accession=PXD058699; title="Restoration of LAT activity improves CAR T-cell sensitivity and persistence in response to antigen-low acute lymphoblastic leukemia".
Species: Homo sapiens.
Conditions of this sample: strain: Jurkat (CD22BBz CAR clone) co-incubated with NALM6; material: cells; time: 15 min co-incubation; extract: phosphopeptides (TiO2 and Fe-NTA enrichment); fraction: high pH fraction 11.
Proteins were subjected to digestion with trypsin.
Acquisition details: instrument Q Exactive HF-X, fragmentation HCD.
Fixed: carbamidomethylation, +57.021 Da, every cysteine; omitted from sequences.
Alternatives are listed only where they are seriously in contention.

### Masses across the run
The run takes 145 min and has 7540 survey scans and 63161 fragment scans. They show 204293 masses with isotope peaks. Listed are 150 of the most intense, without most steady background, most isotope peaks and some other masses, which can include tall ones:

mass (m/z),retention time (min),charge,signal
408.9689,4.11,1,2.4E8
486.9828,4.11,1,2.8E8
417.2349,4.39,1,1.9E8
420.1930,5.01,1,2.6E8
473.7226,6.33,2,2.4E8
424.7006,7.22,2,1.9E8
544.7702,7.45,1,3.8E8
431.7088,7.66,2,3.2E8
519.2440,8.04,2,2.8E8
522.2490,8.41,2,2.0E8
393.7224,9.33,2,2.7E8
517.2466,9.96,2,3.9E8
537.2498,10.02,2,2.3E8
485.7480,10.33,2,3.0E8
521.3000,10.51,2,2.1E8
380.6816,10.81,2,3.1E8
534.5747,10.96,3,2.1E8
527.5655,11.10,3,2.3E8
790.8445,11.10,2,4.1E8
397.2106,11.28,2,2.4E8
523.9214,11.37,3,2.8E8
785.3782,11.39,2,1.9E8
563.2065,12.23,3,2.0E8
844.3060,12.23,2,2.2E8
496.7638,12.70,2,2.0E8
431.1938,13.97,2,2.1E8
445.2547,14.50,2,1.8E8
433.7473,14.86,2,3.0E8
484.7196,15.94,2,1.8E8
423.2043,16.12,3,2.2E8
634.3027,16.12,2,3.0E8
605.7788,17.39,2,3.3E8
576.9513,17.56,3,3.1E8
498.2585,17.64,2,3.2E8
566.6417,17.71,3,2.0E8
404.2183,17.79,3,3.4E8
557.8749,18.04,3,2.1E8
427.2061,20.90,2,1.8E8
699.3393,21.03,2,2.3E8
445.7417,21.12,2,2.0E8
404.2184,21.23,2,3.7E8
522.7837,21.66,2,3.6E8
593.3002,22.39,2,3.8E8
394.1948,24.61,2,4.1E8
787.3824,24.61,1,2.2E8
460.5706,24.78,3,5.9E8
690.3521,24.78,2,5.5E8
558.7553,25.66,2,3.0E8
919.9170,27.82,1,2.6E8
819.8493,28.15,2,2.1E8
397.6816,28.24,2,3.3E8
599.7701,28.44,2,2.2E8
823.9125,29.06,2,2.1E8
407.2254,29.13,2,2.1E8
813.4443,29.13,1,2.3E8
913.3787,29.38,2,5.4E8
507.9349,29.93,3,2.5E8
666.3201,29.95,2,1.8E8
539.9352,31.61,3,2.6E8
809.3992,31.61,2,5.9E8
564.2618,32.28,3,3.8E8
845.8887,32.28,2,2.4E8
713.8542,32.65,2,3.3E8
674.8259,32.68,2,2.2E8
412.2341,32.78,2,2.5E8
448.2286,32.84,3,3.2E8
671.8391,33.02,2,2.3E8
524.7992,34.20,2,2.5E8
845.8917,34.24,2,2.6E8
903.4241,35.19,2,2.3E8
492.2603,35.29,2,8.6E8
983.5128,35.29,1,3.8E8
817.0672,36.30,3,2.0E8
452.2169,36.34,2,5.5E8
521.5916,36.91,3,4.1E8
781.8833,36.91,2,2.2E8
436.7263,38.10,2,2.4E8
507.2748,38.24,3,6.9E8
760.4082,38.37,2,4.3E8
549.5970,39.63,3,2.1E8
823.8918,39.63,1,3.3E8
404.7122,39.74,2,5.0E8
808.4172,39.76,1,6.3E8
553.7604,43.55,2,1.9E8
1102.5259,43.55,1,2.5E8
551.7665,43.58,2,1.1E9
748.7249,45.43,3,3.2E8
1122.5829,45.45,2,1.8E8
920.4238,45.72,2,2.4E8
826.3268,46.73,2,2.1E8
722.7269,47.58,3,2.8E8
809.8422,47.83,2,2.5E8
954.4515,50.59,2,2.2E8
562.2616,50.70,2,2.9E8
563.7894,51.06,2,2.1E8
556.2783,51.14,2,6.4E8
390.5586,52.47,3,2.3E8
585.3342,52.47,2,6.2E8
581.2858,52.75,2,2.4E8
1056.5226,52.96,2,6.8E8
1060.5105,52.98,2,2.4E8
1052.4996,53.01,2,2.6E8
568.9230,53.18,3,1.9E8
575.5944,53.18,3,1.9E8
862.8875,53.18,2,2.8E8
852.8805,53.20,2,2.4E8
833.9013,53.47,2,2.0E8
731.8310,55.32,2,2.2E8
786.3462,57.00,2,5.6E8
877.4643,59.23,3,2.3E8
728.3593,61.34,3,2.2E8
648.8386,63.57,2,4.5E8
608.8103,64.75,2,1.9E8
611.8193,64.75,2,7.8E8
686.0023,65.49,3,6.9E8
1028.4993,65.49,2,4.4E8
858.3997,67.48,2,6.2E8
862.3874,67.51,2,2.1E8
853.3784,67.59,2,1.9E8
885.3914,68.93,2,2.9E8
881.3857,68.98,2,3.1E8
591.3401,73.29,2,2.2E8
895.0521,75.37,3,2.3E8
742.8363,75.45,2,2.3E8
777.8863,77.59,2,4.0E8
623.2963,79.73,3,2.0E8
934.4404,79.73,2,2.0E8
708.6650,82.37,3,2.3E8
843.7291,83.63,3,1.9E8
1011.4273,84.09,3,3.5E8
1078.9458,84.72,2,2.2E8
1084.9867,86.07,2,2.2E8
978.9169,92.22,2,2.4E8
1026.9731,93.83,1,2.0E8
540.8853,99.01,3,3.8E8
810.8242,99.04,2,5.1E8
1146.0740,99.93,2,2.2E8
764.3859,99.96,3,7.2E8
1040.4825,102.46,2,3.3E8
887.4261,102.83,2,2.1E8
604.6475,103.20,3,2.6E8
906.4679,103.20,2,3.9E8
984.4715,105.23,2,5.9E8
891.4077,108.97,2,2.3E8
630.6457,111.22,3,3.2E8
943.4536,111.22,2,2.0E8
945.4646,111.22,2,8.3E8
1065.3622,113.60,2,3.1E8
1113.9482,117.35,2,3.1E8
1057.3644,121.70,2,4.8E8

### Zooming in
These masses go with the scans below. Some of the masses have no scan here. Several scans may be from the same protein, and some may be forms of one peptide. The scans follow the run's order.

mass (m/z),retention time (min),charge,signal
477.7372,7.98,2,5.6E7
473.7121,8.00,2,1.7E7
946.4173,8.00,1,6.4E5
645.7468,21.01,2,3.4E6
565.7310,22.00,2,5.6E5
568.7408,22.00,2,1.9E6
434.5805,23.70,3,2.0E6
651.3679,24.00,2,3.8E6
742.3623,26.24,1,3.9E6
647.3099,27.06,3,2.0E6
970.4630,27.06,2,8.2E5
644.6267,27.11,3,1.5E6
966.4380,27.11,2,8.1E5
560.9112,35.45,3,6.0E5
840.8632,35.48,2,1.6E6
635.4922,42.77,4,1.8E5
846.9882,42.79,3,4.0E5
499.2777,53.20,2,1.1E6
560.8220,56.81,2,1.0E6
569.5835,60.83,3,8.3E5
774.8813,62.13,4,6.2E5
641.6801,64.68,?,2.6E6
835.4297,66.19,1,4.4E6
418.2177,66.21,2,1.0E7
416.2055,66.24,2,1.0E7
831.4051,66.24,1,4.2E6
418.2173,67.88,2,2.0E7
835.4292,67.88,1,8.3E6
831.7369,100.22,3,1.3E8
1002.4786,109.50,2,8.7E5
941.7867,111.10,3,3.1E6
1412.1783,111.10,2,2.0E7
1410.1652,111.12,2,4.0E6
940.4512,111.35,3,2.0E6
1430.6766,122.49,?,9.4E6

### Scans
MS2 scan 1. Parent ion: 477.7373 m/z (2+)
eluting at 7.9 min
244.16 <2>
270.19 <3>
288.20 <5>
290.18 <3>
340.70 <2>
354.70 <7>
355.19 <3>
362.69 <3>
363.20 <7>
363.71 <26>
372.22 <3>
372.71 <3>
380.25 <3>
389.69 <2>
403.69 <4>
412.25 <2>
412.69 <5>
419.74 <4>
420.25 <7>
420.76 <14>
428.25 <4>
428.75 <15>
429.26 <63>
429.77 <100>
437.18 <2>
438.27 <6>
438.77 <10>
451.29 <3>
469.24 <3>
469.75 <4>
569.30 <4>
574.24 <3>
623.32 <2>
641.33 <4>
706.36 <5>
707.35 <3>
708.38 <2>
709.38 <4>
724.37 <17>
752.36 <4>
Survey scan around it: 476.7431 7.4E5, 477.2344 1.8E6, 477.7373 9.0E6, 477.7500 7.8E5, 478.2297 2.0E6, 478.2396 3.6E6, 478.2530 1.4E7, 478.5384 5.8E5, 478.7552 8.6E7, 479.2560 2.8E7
Fragment ions: y2 +HK[Label:2H(4)] 288.20; y5 +ESH 641.33; y2-H2O 270.19; y5-H2O 623.32; y6-H3PO4 724.37; y6-H3PO4^2+ 362.69; b5-H3PO4 569.30; b6-H3PO4 706.36; precursor-H3PO4^2+ 428.75
Suggested sequence: K[Label:2H(4)]T[Phospho]ESHHK[Label:2H(4)] (0.70); K[Label:2H(4)]TES[Phospho]HHK[Label:2H(4)] (0.25)
The peaks do not settle the modification site.

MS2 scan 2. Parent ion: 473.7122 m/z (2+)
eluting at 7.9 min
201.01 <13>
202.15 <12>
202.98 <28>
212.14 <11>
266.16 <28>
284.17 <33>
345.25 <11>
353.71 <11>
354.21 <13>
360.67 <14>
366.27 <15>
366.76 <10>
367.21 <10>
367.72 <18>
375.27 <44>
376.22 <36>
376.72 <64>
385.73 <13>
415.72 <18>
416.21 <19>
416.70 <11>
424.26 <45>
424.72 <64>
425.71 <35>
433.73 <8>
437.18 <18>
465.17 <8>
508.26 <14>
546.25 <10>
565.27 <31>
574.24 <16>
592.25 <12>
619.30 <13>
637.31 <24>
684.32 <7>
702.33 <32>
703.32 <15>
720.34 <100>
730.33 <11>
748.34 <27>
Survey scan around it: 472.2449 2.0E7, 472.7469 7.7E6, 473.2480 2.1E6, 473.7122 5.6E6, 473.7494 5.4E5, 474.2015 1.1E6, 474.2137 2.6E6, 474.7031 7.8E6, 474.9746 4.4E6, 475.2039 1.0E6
Fragment ions: y2 +HK 284.17; y4 +SH 508.26; y5 +E 637.31; y2-H2O 266.16; y5-H2O 619.30; y6-H3PO4 720.34; y6-H3PO4^2+ 360.67; b2-H3PO4 212.14; b5-H3PO4 565.27; b6-H3PO4 702.33; precursor-H3PO4^2+ 424.72
Suggested sequence: KT[Phospho]ESHHK (0.98)

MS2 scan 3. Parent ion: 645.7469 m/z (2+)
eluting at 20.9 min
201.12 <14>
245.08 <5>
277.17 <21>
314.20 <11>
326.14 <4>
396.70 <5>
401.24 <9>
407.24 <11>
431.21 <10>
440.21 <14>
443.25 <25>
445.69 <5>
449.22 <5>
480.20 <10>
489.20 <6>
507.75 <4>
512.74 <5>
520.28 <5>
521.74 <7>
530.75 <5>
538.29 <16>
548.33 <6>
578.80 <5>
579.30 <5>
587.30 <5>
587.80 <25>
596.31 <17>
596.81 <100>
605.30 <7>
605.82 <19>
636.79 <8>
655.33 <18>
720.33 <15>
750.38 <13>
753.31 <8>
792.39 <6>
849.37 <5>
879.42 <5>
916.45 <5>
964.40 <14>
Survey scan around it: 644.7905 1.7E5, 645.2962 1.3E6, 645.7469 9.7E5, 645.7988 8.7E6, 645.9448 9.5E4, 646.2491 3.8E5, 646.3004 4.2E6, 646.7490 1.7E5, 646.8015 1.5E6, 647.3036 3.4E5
Fragment ions: y3 +PER[Label:13C(6)] 407.24; y5-H3PO4 605.30; y6-H3PO4 720.33; y7-H3PO4 849.37; y8-H3PO4 964.40; b3-H2O 326.14; a2 201.12
Suggested sequence: EVDEDS[Phospho]EPER[Label:13C(6)] (0.90)

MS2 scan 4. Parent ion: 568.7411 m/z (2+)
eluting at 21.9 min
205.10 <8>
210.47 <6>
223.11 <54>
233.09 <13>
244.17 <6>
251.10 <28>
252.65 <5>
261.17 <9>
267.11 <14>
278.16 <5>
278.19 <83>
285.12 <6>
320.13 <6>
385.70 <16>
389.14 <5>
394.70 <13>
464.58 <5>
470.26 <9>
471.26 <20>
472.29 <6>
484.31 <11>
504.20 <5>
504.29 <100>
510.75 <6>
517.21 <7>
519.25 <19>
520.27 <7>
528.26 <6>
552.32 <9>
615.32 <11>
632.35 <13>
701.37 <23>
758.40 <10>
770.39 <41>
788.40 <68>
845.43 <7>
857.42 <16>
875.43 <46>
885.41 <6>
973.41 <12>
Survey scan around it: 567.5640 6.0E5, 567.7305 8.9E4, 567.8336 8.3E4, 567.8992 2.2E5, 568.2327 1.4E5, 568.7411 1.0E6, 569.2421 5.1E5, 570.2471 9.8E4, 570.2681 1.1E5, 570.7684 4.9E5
Fragment ions: y2 +PR[Label:13C(6)] 278.19; y4 +PE 504.29; y4^2+ 252.65; y5 +Q 632.35; y8 +SSS[Phospho] 973.41; b2 +YS 251.10; y2-NH3 261.17; y5-NH3 615.32; y6-H3PO4 701.37; y7-H3PO4 788.40; y7-H3PO4^2+ 394.70; y8-H3PO4 875.43; b2-H2O 233.09; b3-H2O 320.13; a2 223.11
Suggested sequence: YSSS[Phospho]QPEPR[Label:13C(6)] (0.95)

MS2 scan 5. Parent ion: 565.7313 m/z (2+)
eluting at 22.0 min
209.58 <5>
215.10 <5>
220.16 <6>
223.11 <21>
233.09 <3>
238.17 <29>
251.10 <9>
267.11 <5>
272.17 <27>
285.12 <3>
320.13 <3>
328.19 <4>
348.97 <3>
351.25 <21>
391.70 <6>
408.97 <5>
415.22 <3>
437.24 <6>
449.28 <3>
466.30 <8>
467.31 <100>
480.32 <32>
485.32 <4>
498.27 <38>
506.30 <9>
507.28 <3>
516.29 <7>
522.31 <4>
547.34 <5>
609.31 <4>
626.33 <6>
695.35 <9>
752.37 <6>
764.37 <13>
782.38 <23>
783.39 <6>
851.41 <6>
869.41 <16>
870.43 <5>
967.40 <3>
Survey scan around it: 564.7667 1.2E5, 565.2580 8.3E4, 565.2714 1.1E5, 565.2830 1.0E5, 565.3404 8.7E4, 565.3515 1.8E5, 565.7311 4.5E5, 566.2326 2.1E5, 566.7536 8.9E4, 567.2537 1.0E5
Compared with scan 4, the neutral mass is about 6.02 Da lighter. Recurring here: that scan's b2. Moved by the same mass: scan 4's y2 to 272.17, y4 to 498.27, y5 to 626.33, y8 to 967.40.
Fragment ions: y2 +PR 272.17; y4 +PE 498.27; y5 +Q 626.33; y8 +SSS[Phospho] 967.40; b2 +YS 251.10; y5-NH3 609.31; y6-H3PO4 695.35; y7-H3PO4 782.38; y7-H3PO4^2+ 391.70; y8-H3PO4 869.41; b2-H2O 233.09; b3-H2O 320.13; a2 223.11
Suggested sequence: YSSS[Phospho]QPEPR (0.85); YSS[Phospho]SQPEPR (0.15)
The peaks do not settle the modification site.

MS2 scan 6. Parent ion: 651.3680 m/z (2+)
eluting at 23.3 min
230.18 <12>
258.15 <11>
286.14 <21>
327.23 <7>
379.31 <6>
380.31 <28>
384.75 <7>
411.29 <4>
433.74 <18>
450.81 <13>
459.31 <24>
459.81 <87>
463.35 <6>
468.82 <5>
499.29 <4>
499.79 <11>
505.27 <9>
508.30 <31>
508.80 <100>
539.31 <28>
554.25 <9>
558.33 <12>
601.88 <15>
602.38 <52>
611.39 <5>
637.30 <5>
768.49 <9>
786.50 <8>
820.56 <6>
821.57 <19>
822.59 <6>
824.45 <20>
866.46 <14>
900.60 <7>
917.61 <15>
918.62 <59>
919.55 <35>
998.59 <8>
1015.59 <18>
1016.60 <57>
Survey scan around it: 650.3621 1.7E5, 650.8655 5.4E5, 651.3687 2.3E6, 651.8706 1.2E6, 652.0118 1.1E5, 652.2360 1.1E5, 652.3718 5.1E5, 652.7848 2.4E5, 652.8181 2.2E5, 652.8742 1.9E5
Fragment ions: y3 +PK[Label:2H(4)]K[Label:2H(4)] 380.31; y7 919.55; y8 +P 1016.60; y8^2+ 508.80; y9^2+ +V 558.33; b3 +GEV 286.14; y4-H3PO4 463.35; y7-H3PO4 821.57; y7-H3PO4^2+ 411.29; y8-H3PO4 918.62; y8-H2O 998.59; y8-H3PO4^2+ 459.81; y8-H2O^2+ 499.79; b8-H3PO4 824.45; a3 258.15; precursor-H3PO4^2+ 602.38; internal PK[Label:2H(4)] 230.18; internal PPK[Label:2H(4)] 327.23
Suggested sequence: GEVPPK[Label:2H(4)]ET[Phospho]PK[Label:2H(4)]K[Label:2H(4)] (0.99)

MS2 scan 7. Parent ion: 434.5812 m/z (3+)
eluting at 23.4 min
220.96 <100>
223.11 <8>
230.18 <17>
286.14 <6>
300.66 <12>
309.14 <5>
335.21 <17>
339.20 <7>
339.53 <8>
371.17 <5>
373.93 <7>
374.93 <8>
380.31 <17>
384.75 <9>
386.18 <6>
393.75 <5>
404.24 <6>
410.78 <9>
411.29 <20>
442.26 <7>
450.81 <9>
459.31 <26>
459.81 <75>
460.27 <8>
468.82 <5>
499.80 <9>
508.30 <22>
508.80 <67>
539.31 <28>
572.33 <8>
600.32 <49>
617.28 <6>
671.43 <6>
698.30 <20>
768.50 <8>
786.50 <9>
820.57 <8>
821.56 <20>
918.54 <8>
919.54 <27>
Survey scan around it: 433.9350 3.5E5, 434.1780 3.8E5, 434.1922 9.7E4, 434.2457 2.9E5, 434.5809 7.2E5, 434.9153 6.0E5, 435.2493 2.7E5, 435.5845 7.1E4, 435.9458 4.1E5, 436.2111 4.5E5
Same neutral mass as scan 6, at another charge and at about the same time. The peaks in common include that scan's b3, y3, y7 and y8^2+.
Fragment ions: y3 +PK[Label:2H(4)]K[Label:2H(4)] 380.31; y7 919.54; y8^2+ +P 508.80; y8^3+ 339.53; b3 +GEV 286.14; y7-H3PO4 821.56; y7-H3PO4^2+ 411.29; y8-H3PO4^2+ 459.81; y8-H2O^2+ 499.80
Suggested sequence: GEVPPK[Label:2H(4)]ET[Phospho]PK[Label:2H(4)]K[Label:2H(4)] (0.65)

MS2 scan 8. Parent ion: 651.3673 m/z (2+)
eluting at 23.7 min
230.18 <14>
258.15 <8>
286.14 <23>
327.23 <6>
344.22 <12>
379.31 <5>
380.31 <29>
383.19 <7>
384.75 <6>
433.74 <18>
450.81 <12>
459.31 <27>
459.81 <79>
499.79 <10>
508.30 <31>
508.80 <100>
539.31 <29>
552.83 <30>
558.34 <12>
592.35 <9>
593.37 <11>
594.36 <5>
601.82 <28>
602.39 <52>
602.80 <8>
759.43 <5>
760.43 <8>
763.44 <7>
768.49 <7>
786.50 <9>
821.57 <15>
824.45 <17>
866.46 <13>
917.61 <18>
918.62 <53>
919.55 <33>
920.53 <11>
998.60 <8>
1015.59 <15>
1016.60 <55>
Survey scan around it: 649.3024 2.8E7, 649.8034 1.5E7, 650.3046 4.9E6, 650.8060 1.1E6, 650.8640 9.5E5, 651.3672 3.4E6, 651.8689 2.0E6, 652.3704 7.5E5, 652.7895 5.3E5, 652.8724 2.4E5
Same precursor as scan 6 and at about the same time. Shared peaks include that scan's b3, y3, y7, y8, y8^2+ and y9^2+.
Fragment ions: y3 +PK[Label:2H(4)]K[Label:2H(4)] 380.31; y7 919.55; y8 +P 1016.60; y8^2+ 508.80; y9^2+ +V 558.34; b3 +GEV 286.14; b4 +P 383.19; y7-H3PO4 821.57; y8-H3PO4 918.62; y8-H3PO4^2+ 459.81; y8-H2O^2+ 499.79; b6-H2O 594.36; b8-H3PO4 824.45; a3 258.15; internal PK[Label:2H(4)] 230.18; internal PPK[Label:2H(4)] 327.23
Suggested sequence: GEVPPK[Label:2H(4)]ET[Phospho]PK[Label:2H(4)]K[Label:2H(4)] (0.80)

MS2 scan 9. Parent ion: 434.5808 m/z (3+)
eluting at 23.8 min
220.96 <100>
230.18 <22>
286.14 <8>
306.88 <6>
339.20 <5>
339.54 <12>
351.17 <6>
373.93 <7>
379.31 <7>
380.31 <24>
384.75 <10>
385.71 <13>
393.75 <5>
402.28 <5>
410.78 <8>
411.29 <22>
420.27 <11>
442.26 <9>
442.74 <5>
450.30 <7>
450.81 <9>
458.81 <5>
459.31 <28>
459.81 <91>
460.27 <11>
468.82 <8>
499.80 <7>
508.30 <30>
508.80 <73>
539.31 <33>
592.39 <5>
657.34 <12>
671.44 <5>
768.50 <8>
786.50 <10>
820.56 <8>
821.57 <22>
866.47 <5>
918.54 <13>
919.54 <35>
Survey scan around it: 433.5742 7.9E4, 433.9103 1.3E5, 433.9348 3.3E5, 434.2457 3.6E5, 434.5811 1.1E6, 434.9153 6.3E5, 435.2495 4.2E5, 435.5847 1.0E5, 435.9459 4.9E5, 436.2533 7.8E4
Same neutral mass as scan 6, in a different charge state. The peaks in common include scan 6's b3, y3, y7 and y8^2+.
Fragment ions: y3 +PK[Label:2H(4)]K[Label:2H(4)] 380.31; y7 919.54; y7^2+ 460.27; y8^2+ +P 508.80; y8^3+ 339.54; b3 +GEV 286.14; y5-H3PO4 592.39; y7-H3PO4 821.57; y7-H3PO4^2+ 411.29; y8-H3PO4^2+ 459.81; y8-H2O^2+ 499.80; internal PK[Label:2H(4)] 230.18
Suggested sequence: GEVPPK[Label:2H(4)]ET[Phospho]PK[Label:2H(4)]K[Label:2H(4)] (0.75)

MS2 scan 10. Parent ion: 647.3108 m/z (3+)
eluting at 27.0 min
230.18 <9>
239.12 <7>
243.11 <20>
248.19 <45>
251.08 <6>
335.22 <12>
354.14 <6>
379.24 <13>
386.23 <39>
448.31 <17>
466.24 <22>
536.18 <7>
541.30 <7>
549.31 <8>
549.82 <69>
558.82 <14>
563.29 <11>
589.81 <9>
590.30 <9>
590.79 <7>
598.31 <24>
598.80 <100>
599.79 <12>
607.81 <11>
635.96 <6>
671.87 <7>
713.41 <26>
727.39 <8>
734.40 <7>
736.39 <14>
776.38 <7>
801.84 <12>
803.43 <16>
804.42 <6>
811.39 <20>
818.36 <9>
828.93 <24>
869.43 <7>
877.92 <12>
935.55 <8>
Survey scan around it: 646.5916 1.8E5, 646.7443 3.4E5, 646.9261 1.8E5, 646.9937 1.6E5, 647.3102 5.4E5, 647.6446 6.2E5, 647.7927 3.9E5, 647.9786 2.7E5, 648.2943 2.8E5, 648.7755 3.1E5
Fragment ions: y2 +PK[Label:2H(4)] 248.19; y3 +S 335.22; y4 +L 448.31; y7 +NGD 734.40; y16^2+ 877.92; b3 +ANG 243.11; y2-H2O 230.18; y8-H3PO4 803.43; y13-H3PO4^2+ 671.87; y14-H3PO4^2+ 736.39; y14-H2O^2+ 776.38; y16-H3PO4^2+ 828.93; b4-NH3 354.14
Suggested sequence: ANGQENGHVK[Label:2H(4)]S[Phospho]NGDLSPK[Label:2H(4)] (0.98)

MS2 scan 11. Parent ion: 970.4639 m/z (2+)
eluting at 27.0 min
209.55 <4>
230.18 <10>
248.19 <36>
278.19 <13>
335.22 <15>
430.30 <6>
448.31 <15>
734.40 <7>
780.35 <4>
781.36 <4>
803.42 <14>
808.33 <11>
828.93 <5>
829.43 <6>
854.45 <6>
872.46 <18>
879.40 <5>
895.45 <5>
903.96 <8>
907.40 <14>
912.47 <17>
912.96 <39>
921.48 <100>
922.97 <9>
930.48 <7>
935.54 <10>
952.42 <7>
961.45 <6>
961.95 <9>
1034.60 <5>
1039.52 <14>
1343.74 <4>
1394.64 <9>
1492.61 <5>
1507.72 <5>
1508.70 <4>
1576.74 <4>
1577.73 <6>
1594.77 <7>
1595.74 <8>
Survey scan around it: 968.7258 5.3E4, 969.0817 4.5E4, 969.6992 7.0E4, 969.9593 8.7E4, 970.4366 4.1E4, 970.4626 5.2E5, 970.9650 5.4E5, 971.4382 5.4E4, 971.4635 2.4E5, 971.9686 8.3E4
Same neutral mass as scan 10, in a different charge state and at about the same time. The peaks in common include scan 10's y2, y3, y4 and y7.
Fragment ions: y2 +PK[Label:2H(4)] 248.19; y3 +S 335.22; y4 +L 448.31; y7 +NGD 734.40; b8 808.33; b9 +V 907.40; b10 +K[Label:2H(4)] 1039.52; b14 1492.61; y2-H2O 230.18; y4-H2O 430.30; y8-H3PO4 803.42; y9-H3PO4 935.54; y10-H3PO4 1034.60; y16-H3PO4^2+ 828.93; b14-H3PO4 1394.64; b15-H3PO4 1507.72; b16-H3PO4 1594.77; precursor-H3PO4^2+ 921.48; precursor-H2O^2+ 961.45; precursor-NH3^2+ 961.95; y16-H3PO4^2+ 13C 829.43
Suggested sequence: ANGQENGHVK[Label:2H(4)]S[Phospho]NGDLSPK[Label:2H(4)] (0.90)

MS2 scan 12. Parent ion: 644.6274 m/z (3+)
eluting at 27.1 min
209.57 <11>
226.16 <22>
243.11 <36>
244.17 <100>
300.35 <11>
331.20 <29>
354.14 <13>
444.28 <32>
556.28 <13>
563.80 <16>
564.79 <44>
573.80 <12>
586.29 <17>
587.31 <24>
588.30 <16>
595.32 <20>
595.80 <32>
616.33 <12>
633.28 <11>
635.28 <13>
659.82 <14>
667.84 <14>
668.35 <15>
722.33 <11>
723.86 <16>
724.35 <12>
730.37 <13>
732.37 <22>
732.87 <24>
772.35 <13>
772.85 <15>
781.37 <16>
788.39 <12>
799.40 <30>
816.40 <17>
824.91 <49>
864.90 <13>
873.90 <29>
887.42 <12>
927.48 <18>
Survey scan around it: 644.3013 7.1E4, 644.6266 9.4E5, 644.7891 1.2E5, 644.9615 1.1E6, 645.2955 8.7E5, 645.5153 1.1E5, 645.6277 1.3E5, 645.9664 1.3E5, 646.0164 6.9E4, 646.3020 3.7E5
Fragment ions: y2 +PK 244.17; y3 +S 331.20; y4 +L 444.28; y6 +GD 616.33; y7 +N 730.37; y12^2+ 659.82; y14^2+ +EN 781.37; y16^2+ +GQ 873.90; b3 +ANG 243.11; y2-H2O 226.16; y8-H3PO4 799.40; y9-H3PO4 927.48; y13-H3PO4^2+ 667.84; y14-H3PO4^2+ 732.37; y14-H2O^2+ 772.35; y14-NH3^2+ 772.85; y16-H3PO4^2+ 824.91; y16-H2O^2+ 864.90; b4-NH3 354.14; y13-H3PO4^2+ 13C 668.35; y14-H3PO4^2+ 13C 732.87
Suggested sequence: ANGQENGHVKS[Phospho]NGDLSPK (0.99)

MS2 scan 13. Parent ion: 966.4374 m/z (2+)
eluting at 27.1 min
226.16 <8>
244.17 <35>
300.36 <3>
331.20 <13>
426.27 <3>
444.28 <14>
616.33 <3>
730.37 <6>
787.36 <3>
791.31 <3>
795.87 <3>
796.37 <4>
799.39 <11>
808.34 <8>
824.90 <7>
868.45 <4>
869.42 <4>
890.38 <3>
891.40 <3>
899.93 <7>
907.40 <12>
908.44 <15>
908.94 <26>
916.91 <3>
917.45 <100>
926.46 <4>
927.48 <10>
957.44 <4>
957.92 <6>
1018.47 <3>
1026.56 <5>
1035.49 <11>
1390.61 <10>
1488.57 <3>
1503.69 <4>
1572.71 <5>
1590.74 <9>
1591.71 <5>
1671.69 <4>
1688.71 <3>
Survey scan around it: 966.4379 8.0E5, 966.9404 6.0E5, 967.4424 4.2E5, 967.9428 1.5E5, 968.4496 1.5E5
Same neutral mass as scan 12, at another charge and at about the same time. The peaks in common include that scan's y2, y3, y4, y6 and y7.
Fragment ions: y2 +PK 244.17; y3 +S 331.20; y4 +L 444.28; y6 +GD 616.33; y7 +N 730.37; b8 808.34; b9 +V 907.40; b10 +K 1035.49; b14 1488.57; b16 +LS 1688.71; y2-H2O 226.16; y4-H2O 426.27; y8-H3PO4 799.39; y9-H3PO4 927.48; y10-H3PO4 1026.56; y16-H3PO4^2+ 824.90; b8-NH3 791.31; b9-NH3 890.38; b10-NH3 1018.47; b14-H3PO4 1390.61; b15-H3PO4 1503.69; b16-H3PO4 1590.74; b16-NH3 1671.69; b16-H3PO4^2+ 795.87; precursor-H3PO4^2+ 917.45; precursor-H2O^2+ 957.44; precursor-NH3^2+ 957.92; b16-H3PO4^2+ 13C 796.37
Suggested sequence: ANGQENGHVKS[Phospho]NGDLSPK (0.99)

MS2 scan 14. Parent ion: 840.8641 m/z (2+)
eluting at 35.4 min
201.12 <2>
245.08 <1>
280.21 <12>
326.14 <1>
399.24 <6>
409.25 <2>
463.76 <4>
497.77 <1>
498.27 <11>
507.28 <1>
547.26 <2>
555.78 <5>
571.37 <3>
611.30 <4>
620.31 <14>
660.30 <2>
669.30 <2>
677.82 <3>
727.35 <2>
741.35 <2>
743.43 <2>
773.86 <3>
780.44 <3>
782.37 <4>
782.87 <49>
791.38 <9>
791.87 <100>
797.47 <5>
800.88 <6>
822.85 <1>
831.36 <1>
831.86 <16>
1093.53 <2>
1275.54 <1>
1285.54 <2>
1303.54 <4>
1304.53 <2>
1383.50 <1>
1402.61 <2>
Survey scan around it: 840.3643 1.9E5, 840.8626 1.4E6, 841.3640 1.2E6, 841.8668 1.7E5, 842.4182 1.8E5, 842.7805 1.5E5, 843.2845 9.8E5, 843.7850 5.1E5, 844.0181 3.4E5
Fragment ions: y2 +VR[Label:13C(6)] 280.21; y3 +E 409.25; y4 +R[Label:13C(6)] 571.37; y6 +PE 797.47; y6^2+ 399.24; y7^2+ +E 463.76; y8^2+ +S[Phospho] 547.26; y10^2+ +ED 669.30; y6-NH3 780.44; y8-H3PO4^2+ 498.27; y9-H3PO4^2+ 555.78; y10-H3PO4^2+ 620.31; y10-H2O^2+ 660.30; y11-H3PO4^2+ 677.82; y12-H3PO4^2+ 727.35; b3-H2O 326.14; b11-H3PO4 1303.54; b11-H2O 1383.50; b12-H3PO4 1402.61; a2 201.12; precursor-H3PO4^2+ 791.87; precursor-H2O^2+ 831.86; internal DE 245.08
Suggested sequence: EVDEDS[Phospho]EPER[Label:13C(6)]EVR[Label:13C(6)] (0.99)

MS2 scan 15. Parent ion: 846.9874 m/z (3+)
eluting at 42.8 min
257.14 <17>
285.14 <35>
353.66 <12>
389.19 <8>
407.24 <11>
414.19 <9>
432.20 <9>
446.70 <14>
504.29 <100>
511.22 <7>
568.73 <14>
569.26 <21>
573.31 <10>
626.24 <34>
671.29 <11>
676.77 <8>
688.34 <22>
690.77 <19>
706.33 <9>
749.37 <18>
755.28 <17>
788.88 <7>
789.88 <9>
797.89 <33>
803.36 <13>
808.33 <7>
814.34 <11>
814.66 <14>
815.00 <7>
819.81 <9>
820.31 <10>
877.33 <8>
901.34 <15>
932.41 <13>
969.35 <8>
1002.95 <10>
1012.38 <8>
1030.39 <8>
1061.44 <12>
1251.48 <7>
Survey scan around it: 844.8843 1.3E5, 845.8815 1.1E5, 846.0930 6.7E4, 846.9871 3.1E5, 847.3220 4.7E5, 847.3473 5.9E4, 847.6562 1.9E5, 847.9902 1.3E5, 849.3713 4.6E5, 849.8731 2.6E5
Fragment ions: y3 +PER[Label:13C(6)] 407.24; y4 +P 504.29; y5 +S[Phospho] 671.29; y7 +DD 901.34; y8 +E 1030.39; b2 +HF 285.14; b3 +F 432.20; b4 +H 569.26; b5 +H 706.33; b5^2+ 353.66; b6^2+ +A 389.19; b7^2+ +D 446.70; b8^2+ +E 511.22; b9^2+ +D 568.73; b10 +D 1251.48; b10^2+ 626.24; b11^2+ +E 690.77; b12^2+ +E 755.28; b13^2+ +E 819.81; b14^2+ +D 877.33; y5-H3PO4 573.31; y6-H3PO4 688.34; y7-H3PO4 803.36; y8-H3PO4 932.41; y8-H2O 1012.38; y9-H3PO4 1061.44; b3-H2O 414.19; b16-H3PO4^2+ 969.35; a2 257.14; precursor-H3PO4^3+ 814.34; b13^2+ 13C 820.31
Suggested sequence: HFFHHADEDDEEEDDS[Phospho]PPER[Label:13C(6)] (0.99)

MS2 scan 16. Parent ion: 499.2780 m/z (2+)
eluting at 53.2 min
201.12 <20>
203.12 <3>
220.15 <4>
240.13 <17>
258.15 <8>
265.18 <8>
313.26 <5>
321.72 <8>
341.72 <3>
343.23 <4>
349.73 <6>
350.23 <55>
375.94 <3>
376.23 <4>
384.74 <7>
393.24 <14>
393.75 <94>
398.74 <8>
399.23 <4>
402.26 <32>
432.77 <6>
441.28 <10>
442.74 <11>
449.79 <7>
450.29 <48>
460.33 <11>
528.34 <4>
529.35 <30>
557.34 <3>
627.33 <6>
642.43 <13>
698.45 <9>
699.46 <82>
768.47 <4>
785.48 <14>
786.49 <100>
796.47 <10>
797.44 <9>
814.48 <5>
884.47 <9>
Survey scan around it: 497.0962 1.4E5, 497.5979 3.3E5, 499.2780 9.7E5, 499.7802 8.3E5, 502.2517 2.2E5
Fragment ions: y2 +K[Label:2H(4)]R[Label:13C(6)] 313.26; y3 +F 460.33; y4 +S[Phospho] 627.33; y6 +GL 797.44; y7 +S 884.47; y7^2+ 442.74; b2 +LS 201.12; b3 +G 258.15; y4-H3PO4 529.35; y4-H3PO4^2+ 265.18; y5-H3PO4 642.43; y5-H3PO4^2+ 321.72; y6-H3PO4 699.46; y6-H3PO4^2+ 350.23; y7-H3PO4 786.49; y7-H3PO4^2+ 393.75; b3-H2O 240.13; precursor-H3PO4^2+ 450.29
Suggested sequence: LSGLS[Phospho]FK[Label:2H(4)]R[Label:13C(6)] (0.99)

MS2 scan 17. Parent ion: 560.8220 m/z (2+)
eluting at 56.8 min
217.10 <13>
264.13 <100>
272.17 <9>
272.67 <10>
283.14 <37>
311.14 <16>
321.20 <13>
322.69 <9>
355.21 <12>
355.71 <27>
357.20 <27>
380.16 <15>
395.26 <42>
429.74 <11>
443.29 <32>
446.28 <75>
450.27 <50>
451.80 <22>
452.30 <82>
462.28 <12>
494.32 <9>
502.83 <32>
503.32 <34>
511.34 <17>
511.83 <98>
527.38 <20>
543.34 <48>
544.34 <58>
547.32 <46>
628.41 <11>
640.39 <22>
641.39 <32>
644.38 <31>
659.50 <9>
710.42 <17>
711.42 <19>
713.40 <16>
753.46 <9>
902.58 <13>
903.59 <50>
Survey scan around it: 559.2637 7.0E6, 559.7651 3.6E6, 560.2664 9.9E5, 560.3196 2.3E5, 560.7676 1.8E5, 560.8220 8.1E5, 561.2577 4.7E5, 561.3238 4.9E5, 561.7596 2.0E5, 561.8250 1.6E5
Fragment ions: y3 +PFK[Label:2H(4)] 395.26; y4 +K[Label:2H(4)] 527.38; y5 +K[Label:2H(4)] 659.50; b2-H3PO4 217.10; b5-H3PO4 628.41; precursor-H3PO4^2+ 511.83
Suggested sequence: FS[Phospho]FK[Label:2H(4)]K[Label:2H(4)]PFK[Label:2H(4)] (0.85)

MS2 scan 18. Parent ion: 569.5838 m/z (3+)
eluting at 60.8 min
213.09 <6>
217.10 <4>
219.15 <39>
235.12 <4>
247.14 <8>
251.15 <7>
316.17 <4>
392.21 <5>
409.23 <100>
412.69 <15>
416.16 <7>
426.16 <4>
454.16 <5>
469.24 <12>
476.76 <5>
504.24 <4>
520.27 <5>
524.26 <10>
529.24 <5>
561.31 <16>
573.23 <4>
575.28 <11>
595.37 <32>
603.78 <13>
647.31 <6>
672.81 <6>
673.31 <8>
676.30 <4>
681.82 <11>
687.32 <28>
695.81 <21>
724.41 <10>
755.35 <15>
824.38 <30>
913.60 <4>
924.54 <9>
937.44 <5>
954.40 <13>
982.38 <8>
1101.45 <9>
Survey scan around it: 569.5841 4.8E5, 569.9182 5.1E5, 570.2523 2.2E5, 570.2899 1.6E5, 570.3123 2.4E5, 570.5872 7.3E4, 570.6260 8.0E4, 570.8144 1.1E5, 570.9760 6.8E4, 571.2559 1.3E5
Fragment ions: y3 +PHR 409.23; y4 +D 524.26; y5 +Y 687.32; y6 +H 824.38; y6^2+ 412.69; y7^2+ +I 469.24; y9^2+ +PD 575.28; y10^2+ +G 603.78; y11^2+ +S 647.31; b2 +VF 247.14; y3-NH3 392.21; y12-H3PO4^2+ 681.82; y13-H3PO4^2+ 755.35; b3-H3PO4 316.17; a2 219.15; internal PD 213.09; internal PH 235.12; internal IH 251.15; internal HYD 416.16; internal DIHY 529.24
Suggested sequence: VFS[Phospho]SGPDIHYDPHR (0.95)

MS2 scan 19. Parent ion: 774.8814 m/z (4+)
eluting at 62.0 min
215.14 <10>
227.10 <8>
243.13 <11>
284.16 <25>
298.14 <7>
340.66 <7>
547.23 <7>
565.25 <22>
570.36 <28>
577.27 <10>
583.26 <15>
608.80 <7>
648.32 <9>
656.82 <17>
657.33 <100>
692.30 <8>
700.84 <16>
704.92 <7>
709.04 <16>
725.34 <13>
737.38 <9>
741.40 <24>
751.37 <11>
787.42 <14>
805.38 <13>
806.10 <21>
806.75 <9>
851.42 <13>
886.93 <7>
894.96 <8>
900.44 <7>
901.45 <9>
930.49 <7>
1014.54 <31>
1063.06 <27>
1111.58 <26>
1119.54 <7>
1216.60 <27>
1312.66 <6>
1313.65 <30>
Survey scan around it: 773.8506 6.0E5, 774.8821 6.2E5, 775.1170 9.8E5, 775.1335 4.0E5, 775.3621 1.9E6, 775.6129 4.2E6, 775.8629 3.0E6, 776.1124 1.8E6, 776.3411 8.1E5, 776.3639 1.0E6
Fragment ions: y14^2+ 787.42; y17^2+ +ASQ 930.49; y19^2+ +PA 1014.54; y20^2+ +P 1063.06; y20^3+ 709.04; y21^2+ +P 1111.58; y21^3+ 741.40; y23^3+ +PP 806.10; y6-NH3 737.38; b6-H3PO4 583.26
Suggested sequence: ST[Phospho]PPSMPPPPPAASQGATR[Label:13C(6)]PPSFTPHTHR[Label:13C(6)] (0.45); STPPS[Phospho]MPPPPPAASQGATR[Label:13C(6)]PPSFTPHTHR[Label:13C(6)] (0.25); S[Phospho]TPPSMPPPPPAASQGATR[Label:13C(6)]PPSFTPHTHR[Label:13C(6)] (0.20)
The peaks do not settle the modification site.

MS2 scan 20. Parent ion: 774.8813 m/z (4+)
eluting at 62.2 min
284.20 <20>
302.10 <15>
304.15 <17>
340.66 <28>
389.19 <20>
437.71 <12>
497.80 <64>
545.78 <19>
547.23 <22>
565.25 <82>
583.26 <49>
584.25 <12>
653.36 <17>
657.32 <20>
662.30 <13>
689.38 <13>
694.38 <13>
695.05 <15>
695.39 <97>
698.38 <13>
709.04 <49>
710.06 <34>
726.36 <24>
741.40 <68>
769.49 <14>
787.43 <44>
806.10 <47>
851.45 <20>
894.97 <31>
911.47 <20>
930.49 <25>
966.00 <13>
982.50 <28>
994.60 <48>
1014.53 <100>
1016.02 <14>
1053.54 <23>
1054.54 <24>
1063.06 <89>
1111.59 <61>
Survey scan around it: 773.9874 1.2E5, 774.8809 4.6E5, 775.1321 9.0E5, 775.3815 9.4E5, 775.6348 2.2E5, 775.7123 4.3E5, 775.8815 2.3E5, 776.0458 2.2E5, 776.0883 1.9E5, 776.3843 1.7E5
Fragment ions: y5 653.36; y14^2+ 787.43; y15^2+ +Q 851.45; y16^2+ +S 894.97; y17^2+ +A 930.49; y18^2+ +A 966.00; y19^2+ +P 1014.53; y20^2+ +P 1063.06; y20^3+ 709.04; y21^2+ +P 1111.59; y21^3+ 741.40; y23^3+ +PP 806.10; y20-NH3^2+ 1054.54; b6-H3PO4 583.26
Suggested sequence: ST[Phospho]PPSMPPPPPAASQGATR[Label:13C(6)]PPSFTPHTHR[Label:13C(6)] (0.45); STPPS[Phospho]MPPPPPAASQGATR[Label:13C(6)]PPSFTPHTHR[Label:13C(6)] (0.25); S[Phospho]TPPSMPPPPPAASQGATR[Label:13C(6)]PPSFTPHTHR[Label:13C(6)] (0.15)
The peaks do not settle the modification site.

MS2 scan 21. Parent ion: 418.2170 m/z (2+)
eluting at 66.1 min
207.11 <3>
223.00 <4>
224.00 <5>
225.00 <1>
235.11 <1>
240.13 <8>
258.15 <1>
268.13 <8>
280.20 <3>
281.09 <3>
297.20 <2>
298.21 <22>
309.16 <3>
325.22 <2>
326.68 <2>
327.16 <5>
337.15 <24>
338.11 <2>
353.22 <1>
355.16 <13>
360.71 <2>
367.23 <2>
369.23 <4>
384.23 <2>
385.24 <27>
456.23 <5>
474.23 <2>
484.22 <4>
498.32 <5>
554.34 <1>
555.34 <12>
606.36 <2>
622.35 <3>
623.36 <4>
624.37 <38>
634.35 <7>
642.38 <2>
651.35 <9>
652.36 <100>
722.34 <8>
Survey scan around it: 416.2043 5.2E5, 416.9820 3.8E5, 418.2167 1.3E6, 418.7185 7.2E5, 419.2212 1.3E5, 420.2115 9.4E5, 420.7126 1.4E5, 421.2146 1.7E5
Fragment ions: y2 +FK[Label:2H(4)] 298.21; y3 +S 385.24; y4 +L 498.32; y5 +G 555.34; y6 +S[Phospho] 722.34; b2 +LS[Phospho] 281.09; b3 +G 338.11; y2-H2O 280.20; y3-H2O 367.23; y6-H3PO4 624.37; b3-H3PO4 240.13; b4-H3PO4 353.22; precursor-H3PO4^2+ 369.23; internal GLS 258.15
Suggested sequence: LS[Phospho]GLSFK[Label:2H(4)] (0.99)

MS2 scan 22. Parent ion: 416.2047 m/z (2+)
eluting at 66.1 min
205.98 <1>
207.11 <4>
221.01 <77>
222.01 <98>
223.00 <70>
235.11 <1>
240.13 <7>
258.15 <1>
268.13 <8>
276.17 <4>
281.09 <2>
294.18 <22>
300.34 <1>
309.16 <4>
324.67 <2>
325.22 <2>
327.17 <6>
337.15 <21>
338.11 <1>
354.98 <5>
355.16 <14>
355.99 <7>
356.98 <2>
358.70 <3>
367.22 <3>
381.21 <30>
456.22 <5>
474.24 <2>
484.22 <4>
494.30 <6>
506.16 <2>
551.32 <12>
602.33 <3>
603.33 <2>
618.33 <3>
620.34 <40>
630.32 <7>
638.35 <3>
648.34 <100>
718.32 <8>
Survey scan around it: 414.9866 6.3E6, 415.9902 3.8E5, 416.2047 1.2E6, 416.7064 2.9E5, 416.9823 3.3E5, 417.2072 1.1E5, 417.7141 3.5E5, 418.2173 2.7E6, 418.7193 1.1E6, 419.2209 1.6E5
Against scan 21, this peptide measures about 4.02 Da lighter. Shared peaks include scan 21's b2 and b3. Moved by the same mass: scan 21's y2 to 294.18, y3 to 381.21, y4 to 494.30, y5 to 551.32, y6 to 718.32.
Fragment ions: y2 +FK 294.18; y3 +S 381.21; y4 +L 494.30; y5 +G 551.32; y6 +S[Phospho] 718.32; b2 +LS[Phospho] 281.09; b3 +G 338.11; y2-H2O 276.17; y6-H3PO4 620.34; b3-H3PO4 240.13; precursor-H3PO4^2+ 367.22; internal GLS 258.15
Suggested sequence: LS[Phospho]GLSFK (0.99)

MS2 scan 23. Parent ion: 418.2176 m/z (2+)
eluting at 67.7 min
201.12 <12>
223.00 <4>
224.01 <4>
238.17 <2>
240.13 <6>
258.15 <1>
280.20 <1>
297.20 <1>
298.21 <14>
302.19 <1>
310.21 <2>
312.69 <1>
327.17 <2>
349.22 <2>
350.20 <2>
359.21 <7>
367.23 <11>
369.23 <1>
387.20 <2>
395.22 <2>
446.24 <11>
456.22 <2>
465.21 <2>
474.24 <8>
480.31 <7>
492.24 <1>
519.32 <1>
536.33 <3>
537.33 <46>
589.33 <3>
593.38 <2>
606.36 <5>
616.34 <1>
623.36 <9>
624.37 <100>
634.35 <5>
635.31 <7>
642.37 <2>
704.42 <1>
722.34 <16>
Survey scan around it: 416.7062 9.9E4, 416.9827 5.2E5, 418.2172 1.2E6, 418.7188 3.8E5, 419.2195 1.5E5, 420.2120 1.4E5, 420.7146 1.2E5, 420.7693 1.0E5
Relative to scan 16, the neutral mass is about 162.12 Da lighter. The peaks in common include scan 16's b2 and b3. Shifted by that mass: that scan's y3 to 298.21 (y2 here), y4 to 465.21 (y3 here), y6 to 635.31 (y5 here), y7 to 722.34 (y6 here).
Fragment ions: y2 +FK[Label:2H(4)] 298.21; y3 +S[Phospho] 465.21; y5 +GL 635.31; y6 +S 722.34; b2 +LS 201.12; b3 +G 258.15; y2-H2O 280.20; y3-H3PO4 367.23; y4-H3PO4 480.31; y5-H3PO4 537.33; y6-H3PO4 624.37; y6-H3PO4^2+ 312.69; b3-H2O 240.13; precursor-H3PO4^2+ 369.23
Suggested sequence: LSGLS[Phospho]FK[Label:2H(4)] (0.99)

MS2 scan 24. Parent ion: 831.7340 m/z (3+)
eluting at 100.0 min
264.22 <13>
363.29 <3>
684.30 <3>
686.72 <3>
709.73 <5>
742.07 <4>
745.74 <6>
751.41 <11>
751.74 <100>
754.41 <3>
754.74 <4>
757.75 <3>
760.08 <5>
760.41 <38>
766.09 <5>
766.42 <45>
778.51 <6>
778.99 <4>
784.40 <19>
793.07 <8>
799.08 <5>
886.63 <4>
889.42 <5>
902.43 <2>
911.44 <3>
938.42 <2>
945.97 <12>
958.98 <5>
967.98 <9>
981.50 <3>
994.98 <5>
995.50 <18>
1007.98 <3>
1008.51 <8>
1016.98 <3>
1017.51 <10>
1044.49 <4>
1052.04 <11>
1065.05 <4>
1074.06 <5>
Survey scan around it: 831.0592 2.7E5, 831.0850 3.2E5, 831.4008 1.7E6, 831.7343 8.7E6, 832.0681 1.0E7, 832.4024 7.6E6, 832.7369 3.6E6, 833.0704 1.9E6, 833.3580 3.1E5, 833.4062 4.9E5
Fragment ions: y2 +LK[Label:2H(4)] 264.22; y3 +V 363.29; y8 886.63; y13^2+ 778.51; y17^3+ 686.72; b17-H3PO4^2+ 1016.98; precursor-H3PO4^3+ 799.08
Suggested sequence: TS[Phospho]S[Phospho]EEEDSR[Label:13C(6)]R[Label:13C(6)]EEPSLLLVLK[Label:2H(4)] (0.10); T[Phospho]SS[Phospho]EEEDSR[Label:13C(6)]R[Label:13C(6)]EEPSLLLVLK[Label:2H(4)] (0.10); T[Phospho]S[Phospho]SEEEDSR[Label:13C(6)]R[Label:13C(6)]EEPSLLLVLK[Label:2H(4)] (0.10)
The peaks do not settle the modification site.

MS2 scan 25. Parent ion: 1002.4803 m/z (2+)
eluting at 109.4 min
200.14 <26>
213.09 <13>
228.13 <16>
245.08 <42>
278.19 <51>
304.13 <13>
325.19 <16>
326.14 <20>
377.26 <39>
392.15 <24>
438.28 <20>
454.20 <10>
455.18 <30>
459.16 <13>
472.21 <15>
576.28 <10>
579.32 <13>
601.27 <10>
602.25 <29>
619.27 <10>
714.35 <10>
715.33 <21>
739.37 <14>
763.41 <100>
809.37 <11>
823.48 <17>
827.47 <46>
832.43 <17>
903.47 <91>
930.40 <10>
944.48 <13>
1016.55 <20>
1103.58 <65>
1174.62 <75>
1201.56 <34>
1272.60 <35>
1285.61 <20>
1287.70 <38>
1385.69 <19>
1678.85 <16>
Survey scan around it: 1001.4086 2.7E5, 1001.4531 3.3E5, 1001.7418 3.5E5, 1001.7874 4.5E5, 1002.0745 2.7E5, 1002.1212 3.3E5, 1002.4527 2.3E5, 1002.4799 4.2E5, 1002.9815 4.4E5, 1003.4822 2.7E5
Fragment ions: y2 +PR[Label:13C(6)] 278.19; y3 +V 377.26; y5 +SD 579.32; y7 +PS 763.41; y8 +S[Phospho] 930.40; y11 +SIA 1201.56; y12 +A 1272.60; y13 +L 1385.69; b2 +QV 228.13; b4 +DE 472.21; y8-H3PO4 832.43; y9-H3PO4 903.47; y10-H3PO4 1016.55; y11-H3PO4 1103.58; y12-H3PO4 1174.62; y13-H3PO4 1287.70; y16-H3PO4 1678.85; b3-NH3 326.14; b4-H2O 454.20; b4-NH3 455.18; b5-H2O 601.27; b5-NH3 602.25; b6-H2O 714.35; b6-NH3 715.33; a2 200.14; internal DE 245.08; internal DEF 392.15
Suggested sequence: QVDEFLASIAS[Phospho]PSSDVPR[Label:13C(6)] (0.99)

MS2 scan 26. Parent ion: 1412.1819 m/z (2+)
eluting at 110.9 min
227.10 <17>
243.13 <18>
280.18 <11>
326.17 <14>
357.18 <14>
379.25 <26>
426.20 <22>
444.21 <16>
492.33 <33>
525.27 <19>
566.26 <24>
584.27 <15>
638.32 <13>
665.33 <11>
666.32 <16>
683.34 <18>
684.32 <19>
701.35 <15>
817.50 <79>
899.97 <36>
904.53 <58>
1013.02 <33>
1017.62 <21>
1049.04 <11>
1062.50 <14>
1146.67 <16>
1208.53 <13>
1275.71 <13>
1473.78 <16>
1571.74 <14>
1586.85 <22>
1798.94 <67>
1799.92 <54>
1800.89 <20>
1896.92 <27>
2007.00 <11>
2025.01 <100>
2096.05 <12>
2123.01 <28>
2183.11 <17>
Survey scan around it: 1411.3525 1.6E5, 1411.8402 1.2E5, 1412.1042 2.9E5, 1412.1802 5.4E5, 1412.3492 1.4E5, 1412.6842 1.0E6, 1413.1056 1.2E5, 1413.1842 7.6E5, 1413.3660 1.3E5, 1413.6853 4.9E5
Fragment ions: y2 +EK[Label:2H(4)] 280.18; y3 +V 379.25; y4 +I 492.33; y7 +PEV 817.50; y8 +S 904.53; y9 +L 1017.62; y10 +E 1146.67; y11 +E 1275.71; y13 +S[Phospho]E 1571.74; y16 +PDI 1896.92; y18 +PE 2123.01; b2 +LE 243.13; b3 +N 357.18; b4 +S 444.21; b7 +VSA 701.35; y13-H3PO4 1473.78; y14-H3PO4 1586.85; y16-H3PO4 1798.94; y16-H3PO4^2+ 899.97; y18-H3PO4 2025.01; y18-H3PO4^2+ 1013.02; y19-H3PO4 2096.05; y20-H3PO4 2183.11; b4-H2O 426.20; b5-H2O 525.27; b7-H2O 683.34; b7-NH3 684.32; internal PE 227.10; internal PDI 326.17
Suggested sequence: LENSVSAPEPDIS[Phospho]EEELSPEVIVEK[Label:2H(4)] (0.99)

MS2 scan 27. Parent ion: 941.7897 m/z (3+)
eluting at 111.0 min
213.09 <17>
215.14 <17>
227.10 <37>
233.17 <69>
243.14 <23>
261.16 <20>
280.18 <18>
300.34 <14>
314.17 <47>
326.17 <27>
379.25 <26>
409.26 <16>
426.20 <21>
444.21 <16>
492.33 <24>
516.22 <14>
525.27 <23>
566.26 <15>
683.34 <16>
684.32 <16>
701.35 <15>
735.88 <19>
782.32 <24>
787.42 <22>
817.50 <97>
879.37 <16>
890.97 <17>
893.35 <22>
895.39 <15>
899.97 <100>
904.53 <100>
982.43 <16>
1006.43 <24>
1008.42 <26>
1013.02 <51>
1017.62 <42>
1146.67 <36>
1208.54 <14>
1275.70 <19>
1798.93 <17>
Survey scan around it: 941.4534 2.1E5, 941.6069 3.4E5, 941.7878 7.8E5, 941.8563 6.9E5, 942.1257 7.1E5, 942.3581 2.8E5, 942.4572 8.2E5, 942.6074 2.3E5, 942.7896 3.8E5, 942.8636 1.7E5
The same neutral mass as scan 26, at another charge and at about the same time. The peaks in common include that scan's y2, y3, y4, y7, y8, y9, y10 and y11.
Fragment ions: y2 +EK[Label:2H(4)] 280.18; y3 +V 379.25; y4 +I 492.33; y7 +PEV 817.50; y7^2+ 409.26; y8 +S 904.53; y9 +L 1017.62; y10 +E 1146.67; y11 +E 1275.70; b2 +LE 243.14; b4 +NS 444.21; b7 +VSA 701.35; y16-H3PO4 1798.93; y16-H3PO4^2+ 899.97; y18-H3PO4^2+ 1013.02; b4-H2O 426.20; b5-H2O 525.27; b7-H2O 683.34; b7-NH3 684.32; a2 215.14; internal PD 213.09; internal PE 227.10; internal PDI 326.17
Suggested sequence: LENSVSAPEPDIS[Phospho]EEELSPEVIVEK[Label:2H(4)] (0.99)

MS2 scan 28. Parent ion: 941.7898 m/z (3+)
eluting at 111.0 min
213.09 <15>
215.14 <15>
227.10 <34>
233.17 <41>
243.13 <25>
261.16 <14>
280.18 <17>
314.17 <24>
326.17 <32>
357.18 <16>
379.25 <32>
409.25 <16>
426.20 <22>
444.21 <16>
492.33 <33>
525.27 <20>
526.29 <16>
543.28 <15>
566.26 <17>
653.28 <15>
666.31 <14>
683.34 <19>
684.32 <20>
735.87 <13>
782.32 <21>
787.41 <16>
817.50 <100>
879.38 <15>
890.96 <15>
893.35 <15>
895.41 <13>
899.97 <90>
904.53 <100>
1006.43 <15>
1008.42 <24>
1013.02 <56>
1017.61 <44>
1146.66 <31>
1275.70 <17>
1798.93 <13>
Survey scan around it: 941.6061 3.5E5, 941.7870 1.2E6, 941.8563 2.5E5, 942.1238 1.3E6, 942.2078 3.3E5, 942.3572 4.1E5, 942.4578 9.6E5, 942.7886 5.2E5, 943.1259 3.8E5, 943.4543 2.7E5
Same precursor as scan 27 and at about the same time. The peaks in common include that scan's y3, y4, y7, y7^2+, y8, y9, y10 and y11.
Fragment ions: y2 +EK[Label:2H(4)] 280.18; y3 +V 379.25; y4 +I 492.33; y7 +PEV 817.50; y7^2+ 409.25; y8 +S 904.53; y9 +L 1017.61; y10 +E 1146.66; y11 +E 1275.70; b2 +LE 243.13; b3 +N 357.18; b4 +S 444.21; b5 +V 543.28; y16-H3PO4 1798.93; y16-H3PO4^2+ 899.97; y18-H3PO4^2+ 1013.02; b4-H2O 426.20; b5-H2O 525.27; b7-H2O 683.34; b7-NH3 684.32; a2 215.14; internal PD 213.09; internal PE 227.10; internal PDI 326.17
Suggested sequence: LENSVSAPEPDIS[Phospho]EEELSPEVIVEK[Label:2H(4)] (0.99)

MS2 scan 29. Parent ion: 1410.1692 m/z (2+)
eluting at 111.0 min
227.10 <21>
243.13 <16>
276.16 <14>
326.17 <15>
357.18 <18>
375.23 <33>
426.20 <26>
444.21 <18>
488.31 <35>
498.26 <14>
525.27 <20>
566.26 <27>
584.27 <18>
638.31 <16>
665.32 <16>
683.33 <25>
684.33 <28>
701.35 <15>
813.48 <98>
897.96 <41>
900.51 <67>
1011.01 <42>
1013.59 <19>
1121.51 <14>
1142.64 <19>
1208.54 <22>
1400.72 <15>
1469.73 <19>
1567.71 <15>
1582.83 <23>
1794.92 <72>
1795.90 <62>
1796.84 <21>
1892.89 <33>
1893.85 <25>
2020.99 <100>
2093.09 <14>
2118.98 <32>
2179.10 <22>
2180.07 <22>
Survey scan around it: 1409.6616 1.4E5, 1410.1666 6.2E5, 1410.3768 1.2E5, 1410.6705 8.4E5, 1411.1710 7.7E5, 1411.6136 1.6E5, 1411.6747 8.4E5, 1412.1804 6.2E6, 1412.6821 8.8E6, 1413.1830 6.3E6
Against scan 27, this peptide measures about 4.02 Da lighter. The peaks in common include scan 27's b2, b4 and b7. Moved by the same mass: scan 27's y2 to 276.16, y3 to 375.23, y4 to 488.31, y7 to 813.48, y8 to 900.51.
Fragment ions: y2 +EK 276.16; y3 +V 375.23; y4 +I 488.31; y7 +PEV 813.48; y8 +S 900.51; y9 +L 1013.59; y10 +E 1142.64; y12 +EE 1400.72; y13 +S[Phospho] 1567.71; y16 +PDI 1892.89; y18 +PE 2118.98; b2 +LE 243.13; b3 +N 357.18; b4 +S 444.21; b7 +VSA 701.35; y13-H3PO4 1469.73; y14-H3PO4 1582.83; y16-H3PO4 1794.92; y16-H3PO4^2+ 897.96; y18-H3PO4 2020.99; y18-H3PO4^2+ 1011.01; b4-H2O 426.20; b5-H2O 525.27; b7-H2O 683.33; b7-NH3 684.33; b11-H2O 1121.51; internal PE 227.10; internal PDI 326.17
Suggested sequence: LENSVSAPEPDIS[Phospho]EEELSPEVIVEK (0.99)

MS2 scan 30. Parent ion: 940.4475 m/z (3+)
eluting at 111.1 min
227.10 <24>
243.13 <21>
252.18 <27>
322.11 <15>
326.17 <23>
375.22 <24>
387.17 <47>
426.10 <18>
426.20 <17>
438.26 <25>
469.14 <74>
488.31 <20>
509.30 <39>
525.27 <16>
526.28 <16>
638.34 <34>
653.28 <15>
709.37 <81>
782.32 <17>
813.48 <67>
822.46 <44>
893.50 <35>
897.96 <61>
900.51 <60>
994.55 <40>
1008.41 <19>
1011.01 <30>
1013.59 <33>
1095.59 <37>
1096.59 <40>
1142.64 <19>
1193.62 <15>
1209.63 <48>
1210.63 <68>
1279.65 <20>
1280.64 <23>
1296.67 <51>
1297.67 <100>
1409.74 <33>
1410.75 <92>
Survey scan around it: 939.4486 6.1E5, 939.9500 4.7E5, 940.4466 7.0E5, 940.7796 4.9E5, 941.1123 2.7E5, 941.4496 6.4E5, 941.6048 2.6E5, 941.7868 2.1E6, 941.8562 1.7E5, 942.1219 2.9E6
The same neutral mass as scan 29, at another charge and at about the same time. The peaks in common include scan 29's b2, y3, y4, y7, y8, y9 and y10.
Fragment ions: y3 +VEK 375.22; y4 +I 488.31; y7 +PEV 813.48; y8 +S 900.51; y9 +L 1013.59; y10 +E 1142.64; b2 +LE 243.13; y16-H3PO4^2+ 897.96; y18-H3PO4^2+ 1011.01; b4-H2O 426.20; b5-H2O 525.27; internal PDI 326.17
Suggested sequence: LENSVSAPEPDIS[Phospho]EEELSPEVIVEK (0.90)

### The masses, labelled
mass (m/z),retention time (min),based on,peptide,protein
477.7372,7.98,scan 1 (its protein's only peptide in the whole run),K[Label:2H(4)]T[Phospho]ESHHK[Label:2H(4)] (site uncertain),H2AC4 (or a close relative) (rests on one peptide)
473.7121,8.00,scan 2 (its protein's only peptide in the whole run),KT[Phospho]ESHHK,H2AC4 (or a close relative) (rests on one peptide)
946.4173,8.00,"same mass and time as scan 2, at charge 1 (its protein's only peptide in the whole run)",KT[Phospho]ESHHK,H2AC4 (or a close relative) (rests on one peptide)
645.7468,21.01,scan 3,EVDEDS[Phospho]EPER[Label:13C(6)],USP39
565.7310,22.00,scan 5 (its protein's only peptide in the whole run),YSSS[Phospho]QPEPR (site uncertain),CHEK1 (rests on one peptide)
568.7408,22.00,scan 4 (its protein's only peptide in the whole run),YSSS[Phospho]QPEPR[Label:13C(6)],CHEK1 (rests on one peptide)
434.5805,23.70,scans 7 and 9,GEVPPK[Label:2H(4)]ET[Phospho]PK[Label:2H(4)]K[Label:2H(4)] (uncertain),"MARCKSL1, if the peptide is right"
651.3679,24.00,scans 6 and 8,GEVPPK[Label:2H(4)]ET[Phospho]PK[Label:2H(4)]K[Label:2H(4)],MARCKSL1
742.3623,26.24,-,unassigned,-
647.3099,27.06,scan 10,ANGQENGHVK[Label:2H(4)]S[Phospho]NGDLSPK[Label:2H(4)],MARCKSL1
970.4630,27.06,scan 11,ANGQENGHVK[Label:2H(4)]S[Phospho]NGDLSPK[Label:2H(4)],MARCKSL1
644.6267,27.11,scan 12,ANGQENGHVKS[Phospho]NGDLSPK,MARCKSL1
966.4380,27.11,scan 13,ANGQENGHVKS[Phospho]NGDLSPK,MARCKSL1
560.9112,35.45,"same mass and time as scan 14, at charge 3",EVDEDS[Phospho]EPER[Label:13C(6)]EVR[Label:13C(6)],USP39
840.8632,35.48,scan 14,EVDEDS[Phospho]EPER[Label:13C(6)]EVR[Label:13C(6)],USP39
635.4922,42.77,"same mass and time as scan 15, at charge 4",HFFHHADEDDEEEDDS[Phospho]PPER[Label:13C(6)],PPIP5K2
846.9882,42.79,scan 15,HFFHHADEDDEEEDDS[Phospho]PPER[Label:13C(6)],PPIP5K2
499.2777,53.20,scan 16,LSGLS[Phospho]FK[Label:2H(4)]R[Label:13C(6)],MARCKSL1
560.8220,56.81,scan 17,FS[Phospho]FK[Label:2H(4)]K[Label:2H(4)]PFK[Label:2H(4)],MARCKSL1
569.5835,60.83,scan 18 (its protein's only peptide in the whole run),VFS[Phospho]SGPDIHYDPHR,CEP128 (rests on one peptide)
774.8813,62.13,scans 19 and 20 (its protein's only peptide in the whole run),ST[Phospho]PPSMPPPPPAASQGATR[Label:13C(6)]PPSFTPHTHR[Label:13C(6)] (site uncertain),CBFA2T3 (rests on one peptide)
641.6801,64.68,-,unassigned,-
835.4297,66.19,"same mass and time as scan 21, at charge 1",LS[Phospho]GLSFK[Label:2H(4)],MARCKSL1
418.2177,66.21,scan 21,LS[Phospho]GLSFK[Label:2H(4)],MARCKSL1
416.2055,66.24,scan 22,LS[Phospho]GLSFK,MARCKSL1
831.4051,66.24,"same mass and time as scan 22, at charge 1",LS[Phospho]GLSFK,MARCKSL1
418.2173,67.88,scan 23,LSGLS[Phospho]FK[Label:2H(4)],MARCKSL1
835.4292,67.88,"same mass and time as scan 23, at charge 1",LSGLS[Phospho]FK[Label:2H(4)],MARCKSL1
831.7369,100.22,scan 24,TS[Phospho]S[Phospho]EEEDSR[Label:13C(6)]R[Label:13C(6)]EEPSLLLVLK[Label:2H(4)] (only a guess),"PPIP5K2, if the peptide is right"
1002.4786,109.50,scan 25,QVDEFLASIAS[Phospho]PSSDVPR[Label:13C(6)],PPIP5K2
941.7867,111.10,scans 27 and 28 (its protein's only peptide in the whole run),LENSVSAPEPDIS[Phospho]EEELSPEVIVEK[Label:2H(4)],ZNF184 (rests on one peptide)
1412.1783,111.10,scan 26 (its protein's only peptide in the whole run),LENSVSAPEPDIS[Phospho]EEELSPEVIVEK[Label:2H(4)],ZNF184 (rests on one peptide)
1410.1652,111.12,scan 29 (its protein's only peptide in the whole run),LENSVSAPEPDIS[Phospho]EEELSPEVIVEK,ZNF184 (rests on one peptide)
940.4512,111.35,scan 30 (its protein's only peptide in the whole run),LENSVSAPEPDIS[Phospho]EEELSPEVIVEK,ZNF184 (rests on one peptide)
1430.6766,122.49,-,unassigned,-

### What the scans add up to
- Scans 3 and 14: 2 peptides of Ubiquitin carboxyl-terminal hydrolase 39 (USP39, Q53GS9). These scans cover residues 77-89 of its 565 residues.
- Scans 6, 10, 11, 12, 13, 16, 17, 21, 22 and 23: 5 peptides of MARCKS-related protein (MARCKSL1, P49006). These scans cover residues 26-43, 78-88 and 92-107 of its 195 residues. Scans 7, 8 and 9 may belong here too.
- Scans 15 and 25: 2 peptides of Inositol hexakisphosphate and diphosphoinositol-pentakisphosphate kinase 2 (PPIP5K2, O43314). These scans cover residues 23-42 and 1142-1159 of its 1243 residues. Scan 24 may belong here too.